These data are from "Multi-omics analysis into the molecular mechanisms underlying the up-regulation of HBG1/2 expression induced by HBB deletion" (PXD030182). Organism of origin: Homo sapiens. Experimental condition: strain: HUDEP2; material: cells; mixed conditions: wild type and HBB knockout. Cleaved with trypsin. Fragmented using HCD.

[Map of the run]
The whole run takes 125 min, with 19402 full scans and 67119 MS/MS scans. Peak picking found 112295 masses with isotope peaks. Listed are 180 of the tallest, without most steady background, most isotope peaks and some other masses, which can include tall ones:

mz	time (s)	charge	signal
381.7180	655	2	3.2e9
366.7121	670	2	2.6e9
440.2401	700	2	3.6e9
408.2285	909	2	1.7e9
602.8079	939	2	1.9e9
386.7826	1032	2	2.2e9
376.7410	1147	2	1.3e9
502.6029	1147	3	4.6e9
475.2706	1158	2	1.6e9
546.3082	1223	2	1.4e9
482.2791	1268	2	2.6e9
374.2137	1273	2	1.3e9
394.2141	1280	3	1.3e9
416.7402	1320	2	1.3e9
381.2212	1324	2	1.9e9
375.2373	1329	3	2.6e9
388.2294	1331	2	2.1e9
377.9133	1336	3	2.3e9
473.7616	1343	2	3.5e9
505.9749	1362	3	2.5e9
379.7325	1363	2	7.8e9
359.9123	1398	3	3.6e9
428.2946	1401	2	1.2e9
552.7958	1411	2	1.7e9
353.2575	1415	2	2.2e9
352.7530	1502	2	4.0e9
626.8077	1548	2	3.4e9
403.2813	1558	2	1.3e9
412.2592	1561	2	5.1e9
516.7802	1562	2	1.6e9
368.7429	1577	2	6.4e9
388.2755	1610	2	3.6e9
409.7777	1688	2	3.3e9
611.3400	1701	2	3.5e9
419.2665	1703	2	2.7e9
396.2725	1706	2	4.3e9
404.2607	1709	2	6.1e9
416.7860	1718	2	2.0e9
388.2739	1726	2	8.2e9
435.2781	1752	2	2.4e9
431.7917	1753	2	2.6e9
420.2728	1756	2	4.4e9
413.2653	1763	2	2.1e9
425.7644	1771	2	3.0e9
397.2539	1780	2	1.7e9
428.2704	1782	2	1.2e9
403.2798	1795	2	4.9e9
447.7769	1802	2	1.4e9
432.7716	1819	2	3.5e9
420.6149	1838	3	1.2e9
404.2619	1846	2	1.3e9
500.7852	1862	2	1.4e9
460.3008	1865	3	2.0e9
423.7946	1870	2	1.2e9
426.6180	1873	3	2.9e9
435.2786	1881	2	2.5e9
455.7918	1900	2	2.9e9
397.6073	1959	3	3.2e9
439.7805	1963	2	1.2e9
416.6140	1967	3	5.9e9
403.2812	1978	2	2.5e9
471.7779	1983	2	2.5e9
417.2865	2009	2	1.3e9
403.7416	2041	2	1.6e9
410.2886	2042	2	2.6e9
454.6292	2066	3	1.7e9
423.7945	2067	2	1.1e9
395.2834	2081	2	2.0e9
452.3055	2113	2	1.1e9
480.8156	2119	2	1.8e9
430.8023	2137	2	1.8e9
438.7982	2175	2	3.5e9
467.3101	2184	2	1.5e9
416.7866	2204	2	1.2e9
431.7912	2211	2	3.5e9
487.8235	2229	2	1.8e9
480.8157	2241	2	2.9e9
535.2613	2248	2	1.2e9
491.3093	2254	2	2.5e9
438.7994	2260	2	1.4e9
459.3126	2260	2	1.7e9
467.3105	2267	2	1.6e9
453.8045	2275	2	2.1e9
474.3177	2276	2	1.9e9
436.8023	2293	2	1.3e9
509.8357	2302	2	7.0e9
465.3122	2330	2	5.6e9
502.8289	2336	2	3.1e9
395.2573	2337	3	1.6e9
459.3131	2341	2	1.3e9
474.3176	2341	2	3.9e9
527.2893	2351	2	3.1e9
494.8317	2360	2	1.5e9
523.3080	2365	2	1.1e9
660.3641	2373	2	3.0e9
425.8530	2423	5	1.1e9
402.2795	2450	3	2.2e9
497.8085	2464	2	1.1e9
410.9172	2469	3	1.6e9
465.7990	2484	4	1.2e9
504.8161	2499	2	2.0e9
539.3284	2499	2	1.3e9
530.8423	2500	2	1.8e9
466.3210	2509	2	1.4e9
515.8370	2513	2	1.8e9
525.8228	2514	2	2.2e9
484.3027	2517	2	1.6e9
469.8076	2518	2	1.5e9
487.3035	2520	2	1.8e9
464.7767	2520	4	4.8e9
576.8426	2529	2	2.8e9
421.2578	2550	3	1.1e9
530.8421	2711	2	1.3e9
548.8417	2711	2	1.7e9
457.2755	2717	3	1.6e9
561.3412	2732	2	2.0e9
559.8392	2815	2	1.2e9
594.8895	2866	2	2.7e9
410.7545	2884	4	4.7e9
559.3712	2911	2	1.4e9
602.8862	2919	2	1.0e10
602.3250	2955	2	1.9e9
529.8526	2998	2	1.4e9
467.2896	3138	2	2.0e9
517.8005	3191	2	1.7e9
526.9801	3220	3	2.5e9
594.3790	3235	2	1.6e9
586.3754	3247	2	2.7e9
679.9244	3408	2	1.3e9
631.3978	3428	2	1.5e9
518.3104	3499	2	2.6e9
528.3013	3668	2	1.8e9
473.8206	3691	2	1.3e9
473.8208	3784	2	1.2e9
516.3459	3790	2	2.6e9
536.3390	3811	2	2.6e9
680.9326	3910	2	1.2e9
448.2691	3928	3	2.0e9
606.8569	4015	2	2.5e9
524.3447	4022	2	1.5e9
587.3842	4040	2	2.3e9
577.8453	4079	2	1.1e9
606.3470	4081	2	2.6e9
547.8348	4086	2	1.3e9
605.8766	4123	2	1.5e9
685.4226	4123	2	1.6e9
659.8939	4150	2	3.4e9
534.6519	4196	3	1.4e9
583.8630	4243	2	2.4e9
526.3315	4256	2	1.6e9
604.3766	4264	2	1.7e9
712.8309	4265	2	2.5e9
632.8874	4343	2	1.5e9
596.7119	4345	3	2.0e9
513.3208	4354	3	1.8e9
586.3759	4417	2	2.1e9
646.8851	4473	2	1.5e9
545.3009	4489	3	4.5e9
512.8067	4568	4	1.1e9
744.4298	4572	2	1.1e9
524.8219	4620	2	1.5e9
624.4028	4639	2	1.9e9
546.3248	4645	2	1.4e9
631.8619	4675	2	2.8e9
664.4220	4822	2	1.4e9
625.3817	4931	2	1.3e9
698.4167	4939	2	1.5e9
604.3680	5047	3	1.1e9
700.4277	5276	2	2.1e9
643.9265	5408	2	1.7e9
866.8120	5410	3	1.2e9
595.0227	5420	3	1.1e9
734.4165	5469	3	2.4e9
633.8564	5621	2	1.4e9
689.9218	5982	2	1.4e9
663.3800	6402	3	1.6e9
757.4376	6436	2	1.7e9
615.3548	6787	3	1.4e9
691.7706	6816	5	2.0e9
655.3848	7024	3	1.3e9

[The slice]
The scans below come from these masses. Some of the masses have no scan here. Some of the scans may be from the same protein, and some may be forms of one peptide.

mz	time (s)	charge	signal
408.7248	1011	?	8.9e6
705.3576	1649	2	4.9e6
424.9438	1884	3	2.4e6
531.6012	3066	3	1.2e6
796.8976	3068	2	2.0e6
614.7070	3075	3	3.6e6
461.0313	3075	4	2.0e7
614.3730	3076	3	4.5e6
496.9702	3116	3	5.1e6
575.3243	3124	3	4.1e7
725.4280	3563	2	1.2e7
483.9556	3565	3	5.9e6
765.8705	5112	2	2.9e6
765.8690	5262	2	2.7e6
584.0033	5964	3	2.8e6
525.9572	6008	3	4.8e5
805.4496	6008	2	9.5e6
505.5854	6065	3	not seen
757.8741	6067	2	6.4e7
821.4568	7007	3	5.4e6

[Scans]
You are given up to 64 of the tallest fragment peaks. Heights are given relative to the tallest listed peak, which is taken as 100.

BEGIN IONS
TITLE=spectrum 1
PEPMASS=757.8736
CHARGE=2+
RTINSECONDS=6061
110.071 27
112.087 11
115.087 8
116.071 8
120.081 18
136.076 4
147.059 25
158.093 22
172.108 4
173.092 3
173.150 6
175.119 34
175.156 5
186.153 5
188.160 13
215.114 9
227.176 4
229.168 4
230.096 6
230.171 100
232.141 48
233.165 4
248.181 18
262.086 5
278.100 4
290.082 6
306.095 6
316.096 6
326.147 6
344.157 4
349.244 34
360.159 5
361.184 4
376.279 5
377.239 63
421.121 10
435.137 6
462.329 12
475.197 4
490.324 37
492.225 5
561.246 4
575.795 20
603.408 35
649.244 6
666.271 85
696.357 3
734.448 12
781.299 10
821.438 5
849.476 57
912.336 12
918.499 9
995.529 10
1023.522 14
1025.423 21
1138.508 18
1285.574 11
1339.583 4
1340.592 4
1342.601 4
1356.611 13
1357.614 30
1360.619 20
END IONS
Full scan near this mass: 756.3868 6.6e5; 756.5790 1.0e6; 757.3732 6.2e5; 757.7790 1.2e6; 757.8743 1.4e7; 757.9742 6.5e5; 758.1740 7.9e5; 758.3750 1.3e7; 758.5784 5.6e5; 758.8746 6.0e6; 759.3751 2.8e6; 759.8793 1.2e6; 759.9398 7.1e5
Peaks accounted for: tag ion 230.171; y5 666.271; b1 377.239; b5 849.476; y2 232.141; b2 490.324; b3 603.408; a1 349.244; y1 175.119; y1-NH3 158.093; y8 1025.423; immonium F 120.081; y9 1138.508; b6 1023.522; b4 734.448; a2 462.329; y7 912.336; immonium R-NH3 112.087; int. MDC[+71.0371] 421.121; a6 995.529; y6 781.299; y2-NH3 215.114; int. DC[+71.0371] 290.082; int. C[+71.0371]ME 435.137; int. C[+71.0371]M 306.095; y5-NH3 649.244; y4 492.225; int. DC[+71.0371]-CO 262.086; int. LMD 360.159; int. C[+71.0371]M-CO 278.100; y3-NH3 344.157; int. IL 227.176; y3 361.184; y9-NH3++ 561.246; y4-NH3 475.197
Best match: [+229.1629]-FILMDC[+71.0371]MEGR
Probability: 90%

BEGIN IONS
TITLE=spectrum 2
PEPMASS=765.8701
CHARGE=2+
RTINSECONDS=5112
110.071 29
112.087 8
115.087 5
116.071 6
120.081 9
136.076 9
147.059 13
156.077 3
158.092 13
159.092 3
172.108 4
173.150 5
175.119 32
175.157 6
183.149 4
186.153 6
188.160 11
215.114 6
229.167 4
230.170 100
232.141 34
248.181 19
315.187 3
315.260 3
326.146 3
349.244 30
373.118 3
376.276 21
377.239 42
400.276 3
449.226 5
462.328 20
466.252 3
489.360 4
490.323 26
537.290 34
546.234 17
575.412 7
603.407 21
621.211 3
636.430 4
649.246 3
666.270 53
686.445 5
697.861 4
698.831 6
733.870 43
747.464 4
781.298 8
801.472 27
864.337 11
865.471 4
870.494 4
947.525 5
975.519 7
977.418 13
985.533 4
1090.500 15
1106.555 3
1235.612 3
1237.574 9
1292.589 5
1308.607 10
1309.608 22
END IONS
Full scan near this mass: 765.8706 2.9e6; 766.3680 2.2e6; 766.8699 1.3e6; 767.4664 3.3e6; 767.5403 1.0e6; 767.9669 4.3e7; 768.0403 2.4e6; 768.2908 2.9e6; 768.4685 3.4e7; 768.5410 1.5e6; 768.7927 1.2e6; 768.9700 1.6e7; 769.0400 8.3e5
Relative to scan 1, the neutral mass is about 15.99 Da heavier. The peaks in common include that scan's b1, b2, b3, y1, y2, y5 and y6. Shifted by that mass: that scan's b5 to 865.471.
Peaks accounted for: tag ion 230.170; y5 666.270; precursor-CH4SO++ 733.870; b1 377.239; y2 232.141; y1 175.119; a1 349.244; b5-CH4SO 801.472; b2 490.323; b3 603.407; a2 462.328; y9-CH4SO 1090.500; y8-CH4SO 977.418; y1-NH3 158.092; y7-CH4SO 864.337; immonium F 120.081; y6 781.298; immonium R-NH3 112.087; b6-CH4SO 975.519; a3 575.412; y2-NH3 215.114; b4-CH4SO 686.445; b5 865.471; b7-CH4SO 1106.555; y5-NH3 649.246
Best match: [+229.1629]-FILM[+15.9949]DC[+71.0371]MEGR
Probability: 90%

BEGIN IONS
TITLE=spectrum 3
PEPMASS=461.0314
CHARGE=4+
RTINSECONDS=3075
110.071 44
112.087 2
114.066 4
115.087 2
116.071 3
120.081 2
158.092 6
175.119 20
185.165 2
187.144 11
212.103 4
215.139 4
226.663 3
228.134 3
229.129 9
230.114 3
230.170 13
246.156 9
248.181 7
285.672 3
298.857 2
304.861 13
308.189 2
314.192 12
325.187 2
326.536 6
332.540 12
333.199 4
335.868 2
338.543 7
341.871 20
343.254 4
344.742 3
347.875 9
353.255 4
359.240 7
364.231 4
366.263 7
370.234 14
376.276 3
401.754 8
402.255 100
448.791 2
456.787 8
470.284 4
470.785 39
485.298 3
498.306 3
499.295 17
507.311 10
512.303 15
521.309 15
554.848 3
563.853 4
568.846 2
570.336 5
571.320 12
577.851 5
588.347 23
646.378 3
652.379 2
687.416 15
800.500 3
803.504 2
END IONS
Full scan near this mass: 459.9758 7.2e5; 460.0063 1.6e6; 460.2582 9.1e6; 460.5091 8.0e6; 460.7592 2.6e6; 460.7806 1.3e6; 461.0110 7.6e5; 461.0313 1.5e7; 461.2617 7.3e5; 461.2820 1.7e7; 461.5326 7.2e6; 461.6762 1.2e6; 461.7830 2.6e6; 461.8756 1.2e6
Peaks accounted for: b3++ 402.255; immonium H 110.071; b4++ 470.785; y5 588.347; y1 175.119; y6 687.416; b5++ 521.309; b5-H2O++ 512.303; tag ion 230.170; b4+++ 314.192; y5-NH3 571.320; int. TL-CO 187.144; y2-NH3 229.129; y2 246.156; b5+++ 347.875; y3 359.240; y1-NH3 158.092; y5-H2O 570.336; b6++ 577.851; int. TL 215.139; int. QT-H2O 212.103; y7 800.500; int. QT 230.114; b2++ 344.742; int. VQ 228.134; y5-H2O++ 285.672; immonium R-NH3 112.087; b6-H2O++ 568.846; b3 803.504
Best match: (tmt)-TK(tmt)DHTLVQTIAR
Probability: 99%

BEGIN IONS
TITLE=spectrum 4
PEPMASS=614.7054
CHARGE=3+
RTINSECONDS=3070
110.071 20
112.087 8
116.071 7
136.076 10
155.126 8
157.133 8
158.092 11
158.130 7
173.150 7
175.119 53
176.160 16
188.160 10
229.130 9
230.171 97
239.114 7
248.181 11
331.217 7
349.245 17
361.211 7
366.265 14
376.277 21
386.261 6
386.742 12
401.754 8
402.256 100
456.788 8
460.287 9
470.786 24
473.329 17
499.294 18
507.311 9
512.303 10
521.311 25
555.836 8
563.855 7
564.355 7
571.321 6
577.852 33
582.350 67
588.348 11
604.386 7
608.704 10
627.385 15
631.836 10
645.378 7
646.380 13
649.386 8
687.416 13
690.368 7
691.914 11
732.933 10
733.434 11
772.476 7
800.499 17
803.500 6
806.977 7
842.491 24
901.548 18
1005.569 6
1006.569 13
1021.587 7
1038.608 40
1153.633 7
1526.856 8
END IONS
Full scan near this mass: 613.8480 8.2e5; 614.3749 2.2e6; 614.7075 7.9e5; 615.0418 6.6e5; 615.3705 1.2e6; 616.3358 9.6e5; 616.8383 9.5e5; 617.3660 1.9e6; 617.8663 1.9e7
Peaks accounted for: b3++ 402.256; tag ion 230.171; y1 175.119; y9 1038.608; b6++ 577.852; b5++ 521.311; b4++ 470.786; immonium H 110.071; y8 901.548; y7 800.499; b7++ 627.385; y6 687.416; y1-NH3 158.092; y5 588.348; b9-H2O++ 13C 733.434; b5-H2O++ 512.303; b9-H2O++ 732.933; y4 460.287; y2-NH3 229.130; immonium R-NH3 112.087; b1 331.217; y10 1153.633; y9-NH3 1021.587; int. HT 239.114; b3 803.500; y5-NH3 571.321
Best match: (tmt)-TK(tmt)DHTLVQTIAR selected as M+1
Probability: 99%

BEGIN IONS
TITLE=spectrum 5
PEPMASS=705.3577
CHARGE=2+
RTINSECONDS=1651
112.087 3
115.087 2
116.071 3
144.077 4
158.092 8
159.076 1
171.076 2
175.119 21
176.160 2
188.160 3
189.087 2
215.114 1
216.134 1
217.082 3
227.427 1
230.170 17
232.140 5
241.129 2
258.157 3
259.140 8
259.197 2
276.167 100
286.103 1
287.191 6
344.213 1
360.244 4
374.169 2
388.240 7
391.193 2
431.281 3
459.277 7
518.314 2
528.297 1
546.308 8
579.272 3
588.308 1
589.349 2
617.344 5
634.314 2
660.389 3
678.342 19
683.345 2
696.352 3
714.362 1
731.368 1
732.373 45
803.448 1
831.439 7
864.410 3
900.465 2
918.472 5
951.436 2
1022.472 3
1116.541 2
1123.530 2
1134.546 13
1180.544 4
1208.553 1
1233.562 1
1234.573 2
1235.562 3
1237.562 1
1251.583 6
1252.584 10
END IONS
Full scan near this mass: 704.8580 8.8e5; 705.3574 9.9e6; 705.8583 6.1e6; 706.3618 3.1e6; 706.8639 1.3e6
Peaks accounted for: y2 276.167; b6 732.373; y1 175.119; y6 678.342; tag ion 230.170; b10 1134.546; y2-NH3 259.140; b4 546.308; y1-NH3 158.092; b3 459.277; b7 831.439; b2 388.240; b1 287.191; b8 918.472; b5 617.344; a2 360.244; immonium R-NH3 112.087; int. TD 217.082; precursor-H2O++ 696.352; a3 431.281; y10 1022.472; y5 579.272; y2-H2O 258.157; y8 864.410; int. ST 189.087; a4 518.314; y9 951.436; b10-H2O 1116.541; y3 391.193; a1 259.197; b8-H2O 900.465; a5 589.349; y3-NH3 374.169; int. ST-H2O 171.076; y11 1123.530; b6-H2O 714.362; b4-H2O 528.297; int. AS 159.076; a7 803.448
Best match: (tmt)-GTASADVSTDTR
Probability: 99%

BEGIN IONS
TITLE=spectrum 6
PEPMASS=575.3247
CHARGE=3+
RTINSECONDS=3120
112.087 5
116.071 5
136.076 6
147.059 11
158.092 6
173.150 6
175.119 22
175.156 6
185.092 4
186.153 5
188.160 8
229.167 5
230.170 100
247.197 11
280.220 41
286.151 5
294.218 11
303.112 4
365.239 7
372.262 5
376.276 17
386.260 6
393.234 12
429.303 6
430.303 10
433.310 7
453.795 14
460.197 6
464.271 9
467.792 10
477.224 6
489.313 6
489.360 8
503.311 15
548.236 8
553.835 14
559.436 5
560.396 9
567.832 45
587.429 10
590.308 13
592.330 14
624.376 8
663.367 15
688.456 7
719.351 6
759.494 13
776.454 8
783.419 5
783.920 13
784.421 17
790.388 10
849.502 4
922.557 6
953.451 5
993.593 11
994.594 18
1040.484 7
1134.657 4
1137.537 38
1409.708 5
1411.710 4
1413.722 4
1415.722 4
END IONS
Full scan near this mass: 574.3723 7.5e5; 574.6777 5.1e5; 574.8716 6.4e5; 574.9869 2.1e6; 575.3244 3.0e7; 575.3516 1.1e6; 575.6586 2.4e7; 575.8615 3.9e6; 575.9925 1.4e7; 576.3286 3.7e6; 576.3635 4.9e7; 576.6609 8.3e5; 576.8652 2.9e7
Peaks accounted for: tag ion 230.170; b6++ 567.832; y9 1137.537; y1 175.119; b5++ 503.311; y4 590.308; b1++ 294.218; b4++ 467.792; y6 790.388; b1 587.429; int. PSYAE 548.236; b7++ 624.376; y8 1040.484; b3++ 386.260; y3-NH3 460.197; immonium Y 136.076; y3 477.224; y5 719.351; y1-NH3 158.092; y7 953.451; immonium R-NH3 112.087; y2-NH3 286.151; a1 559.436; b6 1134.657
Best match: [+229.1629]-K[+229.1629]PSYAEIC[+71.0371]QR
Probability: 90%

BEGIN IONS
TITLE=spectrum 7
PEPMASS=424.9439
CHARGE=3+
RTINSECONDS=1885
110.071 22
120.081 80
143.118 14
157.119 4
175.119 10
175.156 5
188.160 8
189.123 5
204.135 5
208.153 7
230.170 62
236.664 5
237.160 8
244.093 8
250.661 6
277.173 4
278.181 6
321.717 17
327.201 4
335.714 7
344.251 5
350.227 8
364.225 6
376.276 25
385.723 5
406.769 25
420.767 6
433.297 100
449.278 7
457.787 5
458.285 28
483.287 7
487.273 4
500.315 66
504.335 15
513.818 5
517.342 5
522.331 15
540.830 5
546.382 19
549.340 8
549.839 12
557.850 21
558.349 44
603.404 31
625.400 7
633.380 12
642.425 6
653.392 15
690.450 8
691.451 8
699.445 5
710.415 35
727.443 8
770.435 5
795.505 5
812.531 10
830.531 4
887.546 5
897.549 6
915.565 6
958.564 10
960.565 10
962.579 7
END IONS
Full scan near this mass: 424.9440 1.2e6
Peaks accounted for: no assignments
Best match: not identified

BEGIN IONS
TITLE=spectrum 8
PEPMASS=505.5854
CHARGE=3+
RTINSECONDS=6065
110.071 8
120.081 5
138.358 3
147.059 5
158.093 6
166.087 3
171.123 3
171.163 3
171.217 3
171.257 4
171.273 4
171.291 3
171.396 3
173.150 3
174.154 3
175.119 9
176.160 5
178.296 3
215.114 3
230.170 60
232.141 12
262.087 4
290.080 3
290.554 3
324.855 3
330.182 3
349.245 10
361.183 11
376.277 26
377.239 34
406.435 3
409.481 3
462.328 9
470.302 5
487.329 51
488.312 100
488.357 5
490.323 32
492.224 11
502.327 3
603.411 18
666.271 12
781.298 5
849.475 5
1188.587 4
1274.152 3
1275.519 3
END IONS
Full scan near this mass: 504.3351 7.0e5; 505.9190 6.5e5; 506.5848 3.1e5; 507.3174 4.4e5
Same neutral mass as scan 1, at another charge and at about the same time. The peaks in common include scan 1's b3, b5, y1, y2, y3, y4, y5 and y6.
Peaks accounted for: tag ion 230.170; b1 377.239; b2 490.323; b3 603.411; y2 232.141; y5 666.271; y3 361.183; y4 492.224; a1 349.245; a2 462.328; y1 175.119; y1-NH3 158.093; y6 781.298; b5 849.475; immonium F 120.081; y2-NH3 215.114
Best match: [+229.1629]-FILMDC[+71.0371]MEGR
Probability: 90%

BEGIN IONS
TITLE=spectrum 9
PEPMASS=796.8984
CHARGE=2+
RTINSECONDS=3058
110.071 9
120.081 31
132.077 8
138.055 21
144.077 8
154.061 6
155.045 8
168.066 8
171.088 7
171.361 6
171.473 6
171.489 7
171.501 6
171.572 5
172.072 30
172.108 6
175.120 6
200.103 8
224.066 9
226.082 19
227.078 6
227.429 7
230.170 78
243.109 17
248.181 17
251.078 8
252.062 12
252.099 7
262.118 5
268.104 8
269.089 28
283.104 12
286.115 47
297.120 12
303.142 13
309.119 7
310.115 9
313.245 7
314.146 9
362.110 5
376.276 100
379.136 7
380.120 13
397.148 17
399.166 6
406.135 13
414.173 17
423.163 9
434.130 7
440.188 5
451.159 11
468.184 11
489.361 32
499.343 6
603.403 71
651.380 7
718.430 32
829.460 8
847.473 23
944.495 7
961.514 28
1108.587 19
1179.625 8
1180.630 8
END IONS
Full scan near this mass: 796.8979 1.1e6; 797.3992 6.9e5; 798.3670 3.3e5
Peaks accounted for: y1 376.276; tag ion 230.170; y3 603.403; b3 286.115; y2 489.361; y4 718.430; immonium F 120.081; b2 172.072; b3-NH3 269.089; y6 961.514; y5 847.473; y7 1108.587; int. NQ 243.109; b4-NH3 397.148; b4 414.173; b5-NH3 468.184; int. NQA 314.146; y8 13C 1180.630; a2 144.077; int. QA 200.103; y8 1179.625; b3-H2O 268.104; b2-NH3 155.045; y5-H2O 829.460; y6-NH3 944.495; b2-H2O 154.061; int. QA-CO 172.108; int. FN 262.118
Best match: NGNQAFNEDNLK(tmt)
Probability: 99%

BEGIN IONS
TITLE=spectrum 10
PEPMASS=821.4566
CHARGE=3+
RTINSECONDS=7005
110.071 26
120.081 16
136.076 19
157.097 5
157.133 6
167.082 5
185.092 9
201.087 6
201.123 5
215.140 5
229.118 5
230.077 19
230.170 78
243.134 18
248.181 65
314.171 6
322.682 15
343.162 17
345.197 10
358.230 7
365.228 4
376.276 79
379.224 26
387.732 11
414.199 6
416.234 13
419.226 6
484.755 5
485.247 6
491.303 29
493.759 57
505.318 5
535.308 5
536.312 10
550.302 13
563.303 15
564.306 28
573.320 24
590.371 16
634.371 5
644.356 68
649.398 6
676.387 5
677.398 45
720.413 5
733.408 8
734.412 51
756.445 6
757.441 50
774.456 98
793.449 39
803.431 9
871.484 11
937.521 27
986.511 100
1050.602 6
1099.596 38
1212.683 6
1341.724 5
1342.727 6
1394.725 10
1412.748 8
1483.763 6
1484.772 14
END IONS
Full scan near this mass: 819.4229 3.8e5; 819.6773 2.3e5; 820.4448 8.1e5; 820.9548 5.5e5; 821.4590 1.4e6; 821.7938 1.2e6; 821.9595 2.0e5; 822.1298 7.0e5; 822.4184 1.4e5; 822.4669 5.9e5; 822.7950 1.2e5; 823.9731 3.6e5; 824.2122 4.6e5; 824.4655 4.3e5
Peaks accounted for: b7 986.511; y5 774.456; y1 376.276; tag ion 230.170; b4 644.356; b5 757.441; y4 677.398; b8 1099.596; y2 491.303; y6 937.521; b3 573.320; immonium Y 136.076; int. ND 230.077; int. LE 243.134; int. IND 343.162; y3 590.371; b6 871.484; y5++ 387.732; int. PS 185.092; b11 1412.748; b1 358.230; y7 1050.602; b9 1212.683; y5-H2O 756.445; int. LEA 314.171; int. EA 201.087; int. AIND 414.199; b10 13C 1342.727; int. LE-CO 215.140; int. DL 229.118; int. PS-H2O 167.082; int. PS-CO 157.097; b10 1341.724; int. DL-CO 201.123
Best match: (tmt)-QSQAINDLLEAIYPSVDK(tmt)
Probability: 99%

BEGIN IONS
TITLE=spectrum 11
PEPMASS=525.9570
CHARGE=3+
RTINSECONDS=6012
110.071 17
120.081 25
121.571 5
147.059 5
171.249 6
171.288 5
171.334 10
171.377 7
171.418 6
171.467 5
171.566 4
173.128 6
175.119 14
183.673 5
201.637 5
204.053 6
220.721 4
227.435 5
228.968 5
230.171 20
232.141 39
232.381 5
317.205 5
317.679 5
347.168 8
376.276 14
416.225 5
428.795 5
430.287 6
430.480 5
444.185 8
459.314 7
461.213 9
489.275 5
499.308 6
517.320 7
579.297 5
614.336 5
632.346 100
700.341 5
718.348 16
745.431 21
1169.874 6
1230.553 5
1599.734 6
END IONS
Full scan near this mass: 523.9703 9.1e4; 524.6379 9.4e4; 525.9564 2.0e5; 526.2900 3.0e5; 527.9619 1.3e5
Peaks accounted for: b4 632.346; y2 232.141; b5 745.431; tag ion 230.171; y7 718.348; y1 175.119; y4 461.213; y3 347.168; y4-NH3 444.185; b3 517.320; b3-H2O 499.308; b2 430.287; b1 317.205; y8++ 416.225; b4-H2O 614.336; y7-H2O 700.341
Best match: (tmt)-SISDLIGSLNN(deam)GR
Probability: 99%

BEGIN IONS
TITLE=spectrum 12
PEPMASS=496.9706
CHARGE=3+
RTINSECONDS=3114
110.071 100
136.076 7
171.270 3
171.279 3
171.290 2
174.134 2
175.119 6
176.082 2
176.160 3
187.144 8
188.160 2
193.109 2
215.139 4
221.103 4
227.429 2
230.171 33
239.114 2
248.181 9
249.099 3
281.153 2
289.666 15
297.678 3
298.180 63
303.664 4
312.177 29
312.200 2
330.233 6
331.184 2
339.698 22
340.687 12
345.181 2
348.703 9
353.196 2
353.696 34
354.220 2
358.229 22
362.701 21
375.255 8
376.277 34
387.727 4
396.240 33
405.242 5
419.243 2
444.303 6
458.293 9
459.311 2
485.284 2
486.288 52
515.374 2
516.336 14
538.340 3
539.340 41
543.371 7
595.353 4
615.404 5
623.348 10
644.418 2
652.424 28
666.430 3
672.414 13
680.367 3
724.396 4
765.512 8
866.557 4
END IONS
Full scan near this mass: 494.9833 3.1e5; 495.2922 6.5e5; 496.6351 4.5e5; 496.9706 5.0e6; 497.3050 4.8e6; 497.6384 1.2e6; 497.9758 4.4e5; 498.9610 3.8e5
Peaks accounted for: immonium H 110.071; b2 486.288; y2 539.340; b4-H2O++ 353.696; y1 376.277; tag ion 230.171; b3++ 312.177; y3 652.424; b1 358.229; b4++ 362.701; b3 623.348; a2 458.293; y4 765.512; int. TL-CO 187.144; immonium Y 136.076; a1 330.233; a3 595.353; int. HT-H2O 221.103; b3-NH3++ 303.664; int. TL 215.139; b4 724.396; y5 866.557; int. HT 239.114; b5++ 419.243
Best match: (tmt)-QQHTLLYK(tmt)
Probability: 99%

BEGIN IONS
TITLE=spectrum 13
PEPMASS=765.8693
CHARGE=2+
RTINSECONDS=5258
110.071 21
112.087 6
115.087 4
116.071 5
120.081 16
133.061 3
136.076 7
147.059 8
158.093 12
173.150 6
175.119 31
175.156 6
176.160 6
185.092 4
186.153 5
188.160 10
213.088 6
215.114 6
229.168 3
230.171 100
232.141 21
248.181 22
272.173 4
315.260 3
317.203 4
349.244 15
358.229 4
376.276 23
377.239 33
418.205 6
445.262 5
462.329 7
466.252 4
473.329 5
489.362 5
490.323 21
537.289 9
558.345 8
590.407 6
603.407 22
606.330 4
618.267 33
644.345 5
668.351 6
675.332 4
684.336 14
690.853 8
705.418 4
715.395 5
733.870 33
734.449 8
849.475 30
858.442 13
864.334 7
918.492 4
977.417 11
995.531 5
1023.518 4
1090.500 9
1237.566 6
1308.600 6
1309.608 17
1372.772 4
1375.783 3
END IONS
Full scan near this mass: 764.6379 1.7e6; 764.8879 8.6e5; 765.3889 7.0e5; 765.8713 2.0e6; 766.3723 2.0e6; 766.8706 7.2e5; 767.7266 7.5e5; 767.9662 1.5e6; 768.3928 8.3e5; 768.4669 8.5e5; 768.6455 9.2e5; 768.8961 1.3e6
Same precursor as scan 2, but 2 min later. A modification may sit on another residue here, which would move the fragments between the two sites. The peaks in common include that scan's b1, b2, b3, y1 and y2.
Peaks accounted for: tag ion 230.171; precursor-CH4SO++ 733.870; b1 377.239; y5-CH4SO 618.267; y1 175.119; b5 849.475; b3 603.407; y2 232.141; b2 490.323; immonium F 120.081; a1 349.244; y1-NH3 158.093; y8-CH4SO 977.417; y9-CH4SO 1090.500; b4 734.449; a2 462.329; y7-CH4SO 864.334; immonium R-NH3 112.087; y2-NH3 215.114; a6 995.531; b6 1023.518
Best match: [+229.1629]-FILMDC[+71.0371]M[+15.9949]EGR
Probability: 90%

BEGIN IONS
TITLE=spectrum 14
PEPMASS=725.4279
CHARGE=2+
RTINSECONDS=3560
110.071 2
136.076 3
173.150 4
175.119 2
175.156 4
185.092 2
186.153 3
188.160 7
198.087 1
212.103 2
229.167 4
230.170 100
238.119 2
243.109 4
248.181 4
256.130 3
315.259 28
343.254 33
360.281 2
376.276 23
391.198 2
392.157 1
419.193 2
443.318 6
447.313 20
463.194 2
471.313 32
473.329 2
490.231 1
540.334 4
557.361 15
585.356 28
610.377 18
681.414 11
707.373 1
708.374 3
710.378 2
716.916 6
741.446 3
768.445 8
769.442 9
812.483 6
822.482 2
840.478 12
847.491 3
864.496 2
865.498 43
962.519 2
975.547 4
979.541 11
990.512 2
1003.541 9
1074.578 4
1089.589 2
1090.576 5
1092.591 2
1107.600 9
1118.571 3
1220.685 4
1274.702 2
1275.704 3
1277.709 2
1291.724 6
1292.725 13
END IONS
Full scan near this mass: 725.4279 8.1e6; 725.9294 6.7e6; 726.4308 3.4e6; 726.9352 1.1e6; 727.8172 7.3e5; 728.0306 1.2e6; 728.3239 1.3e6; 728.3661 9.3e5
Peaks accounted for: tag ion 230.170; y6 865.498; b1 343.254; b2 471.313; b3 585.356; a1 315.259; y1 376.276; y2 447.313; y3 610.377; a3 557.361; b6 840.478; y4 681.414; y7 979.541; b5 769.442; y8 1107.600; b7 1003.541; y5 768.445; a6 812.483; a2 443.318; precursor-NH3++ 716.916; y8-NH3 1090.576; b8 1074.578; a7 975.547; int. QN 243.109; immonium Y 136.076; a5 741.446; int. PSA 256.130; y6-H2O 847.491; int. PSA-H2O 238.119; int. PSAY 419.193; y7-NH3 962.519; y8-H2O 1089.589; int. PS 185.092; int. NP 212.103; int. PSAYA 490.231
Best match: (tmt)-IQNPSAYAK(tmt)
Probability: 99%

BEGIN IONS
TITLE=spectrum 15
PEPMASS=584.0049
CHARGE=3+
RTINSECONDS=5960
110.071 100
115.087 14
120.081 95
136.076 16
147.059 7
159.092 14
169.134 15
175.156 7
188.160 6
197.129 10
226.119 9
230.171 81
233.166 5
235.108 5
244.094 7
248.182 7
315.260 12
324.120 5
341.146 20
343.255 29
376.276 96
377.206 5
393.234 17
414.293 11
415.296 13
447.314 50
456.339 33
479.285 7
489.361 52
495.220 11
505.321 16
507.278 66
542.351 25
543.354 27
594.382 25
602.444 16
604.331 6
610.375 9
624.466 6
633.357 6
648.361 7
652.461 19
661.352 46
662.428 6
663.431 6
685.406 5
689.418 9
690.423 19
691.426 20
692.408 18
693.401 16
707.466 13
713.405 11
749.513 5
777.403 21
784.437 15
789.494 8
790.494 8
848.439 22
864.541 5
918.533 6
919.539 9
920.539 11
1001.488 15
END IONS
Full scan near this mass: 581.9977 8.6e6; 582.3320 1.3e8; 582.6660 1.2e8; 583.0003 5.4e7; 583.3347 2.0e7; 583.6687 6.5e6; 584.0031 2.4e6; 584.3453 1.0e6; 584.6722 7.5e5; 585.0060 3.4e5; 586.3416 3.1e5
Peaks accounted for: y1 376.276; immonium F 120.081; tag ion 230.171; b2 507.278; y2 489.361; b4 661.352; int. PQD 341.146; b1 393.234; y3 602.444; immonium Y 136.076; b7 1001.488; int. PGPQD 495.220; a2 479.285; b3 604.331; a4 633.357; y4 749.513; y5 864.541
Best match: (tmt)-YNPGPQDFLLK(tmt)
Probability: 99%

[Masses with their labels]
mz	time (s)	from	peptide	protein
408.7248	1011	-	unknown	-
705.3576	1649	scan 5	(tmt)-GTASADVSTDTR	ERCC4
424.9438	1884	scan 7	unknown	-
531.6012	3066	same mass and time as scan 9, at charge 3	NGNQAFNEDNLK(tmt)	LAMTOR2
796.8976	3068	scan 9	NGNQAFNEDNLK(tmt)	LAMTOR2
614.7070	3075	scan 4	(tmt)-TK(tmt)DHTLVQTIAR selected as M+1	RRP1B
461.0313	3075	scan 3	(tmt)-TK(tmt)DHTLVQTIAR	RRP1B
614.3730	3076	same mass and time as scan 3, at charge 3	(tmt)-TK(tmt)DHTLVQTIAR	RRP1B
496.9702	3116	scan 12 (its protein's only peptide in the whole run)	(tmt)-QQHTLLYK(tmt)	TLCD3A (rests on one peptide)
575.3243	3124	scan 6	[+229.1629]-K[+229.1629]PSYAEIC[+71.0371]QR	LARP4B
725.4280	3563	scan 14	(tmt)-IQNPSAYAK(tmt)	LARP4B
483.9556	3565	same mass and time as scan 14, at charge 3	(tmt)-IQNPSAYAK(tmt)	LARP4B
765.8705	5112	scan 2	[+229.1629]-FILM[+15.9949]DC[+71.0371]MEGR	LAMTOR2
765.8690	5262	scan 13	[+229.1629]-FILMDC[+71.0371]M[+15.9949]EGR	LAMTOR2
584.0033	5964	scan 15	(tmt)-YNPGPQDFLLK(tmt)	ERCC4
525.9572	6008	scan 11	(tmt)-SISDLIGSLNN(deam)GR	ERCC4
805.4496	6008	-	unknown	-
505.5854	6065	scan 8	[+229.1629]-FILMDC[+71.0371]MEGR	LAMTOR2
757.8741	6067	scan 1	[+229.1629]-FILMDC[+71.0371]MEGR	LAMTOR2
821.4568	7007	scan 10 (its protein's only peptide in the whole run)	(tmt)-QSQAINDLLEAIYPSVDK(tmt)	ZNF800 (rests on one peptide)

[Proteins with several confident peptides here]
- Scans 1, 2, 8, 9 and 13: 2 peptides of Ragulator complex protein LAMTOR2 (LAMTOR2, Q9Y2Q5). These scans cover residues 59-80 of its 125 residues.
- Scans 5, 11 and 15: 3 peptides of DNA repair endonuclease XPF (ERCC4, Q92889). These scans cover residues 659-670, 728-740 and 844-854 of its 916 residues.
- Scans 6 and 14: 2 peptides of La-related protein 4B (LARP4B, Q92615). These scans cover residues 464-472 and 647-656 of its 738 residues.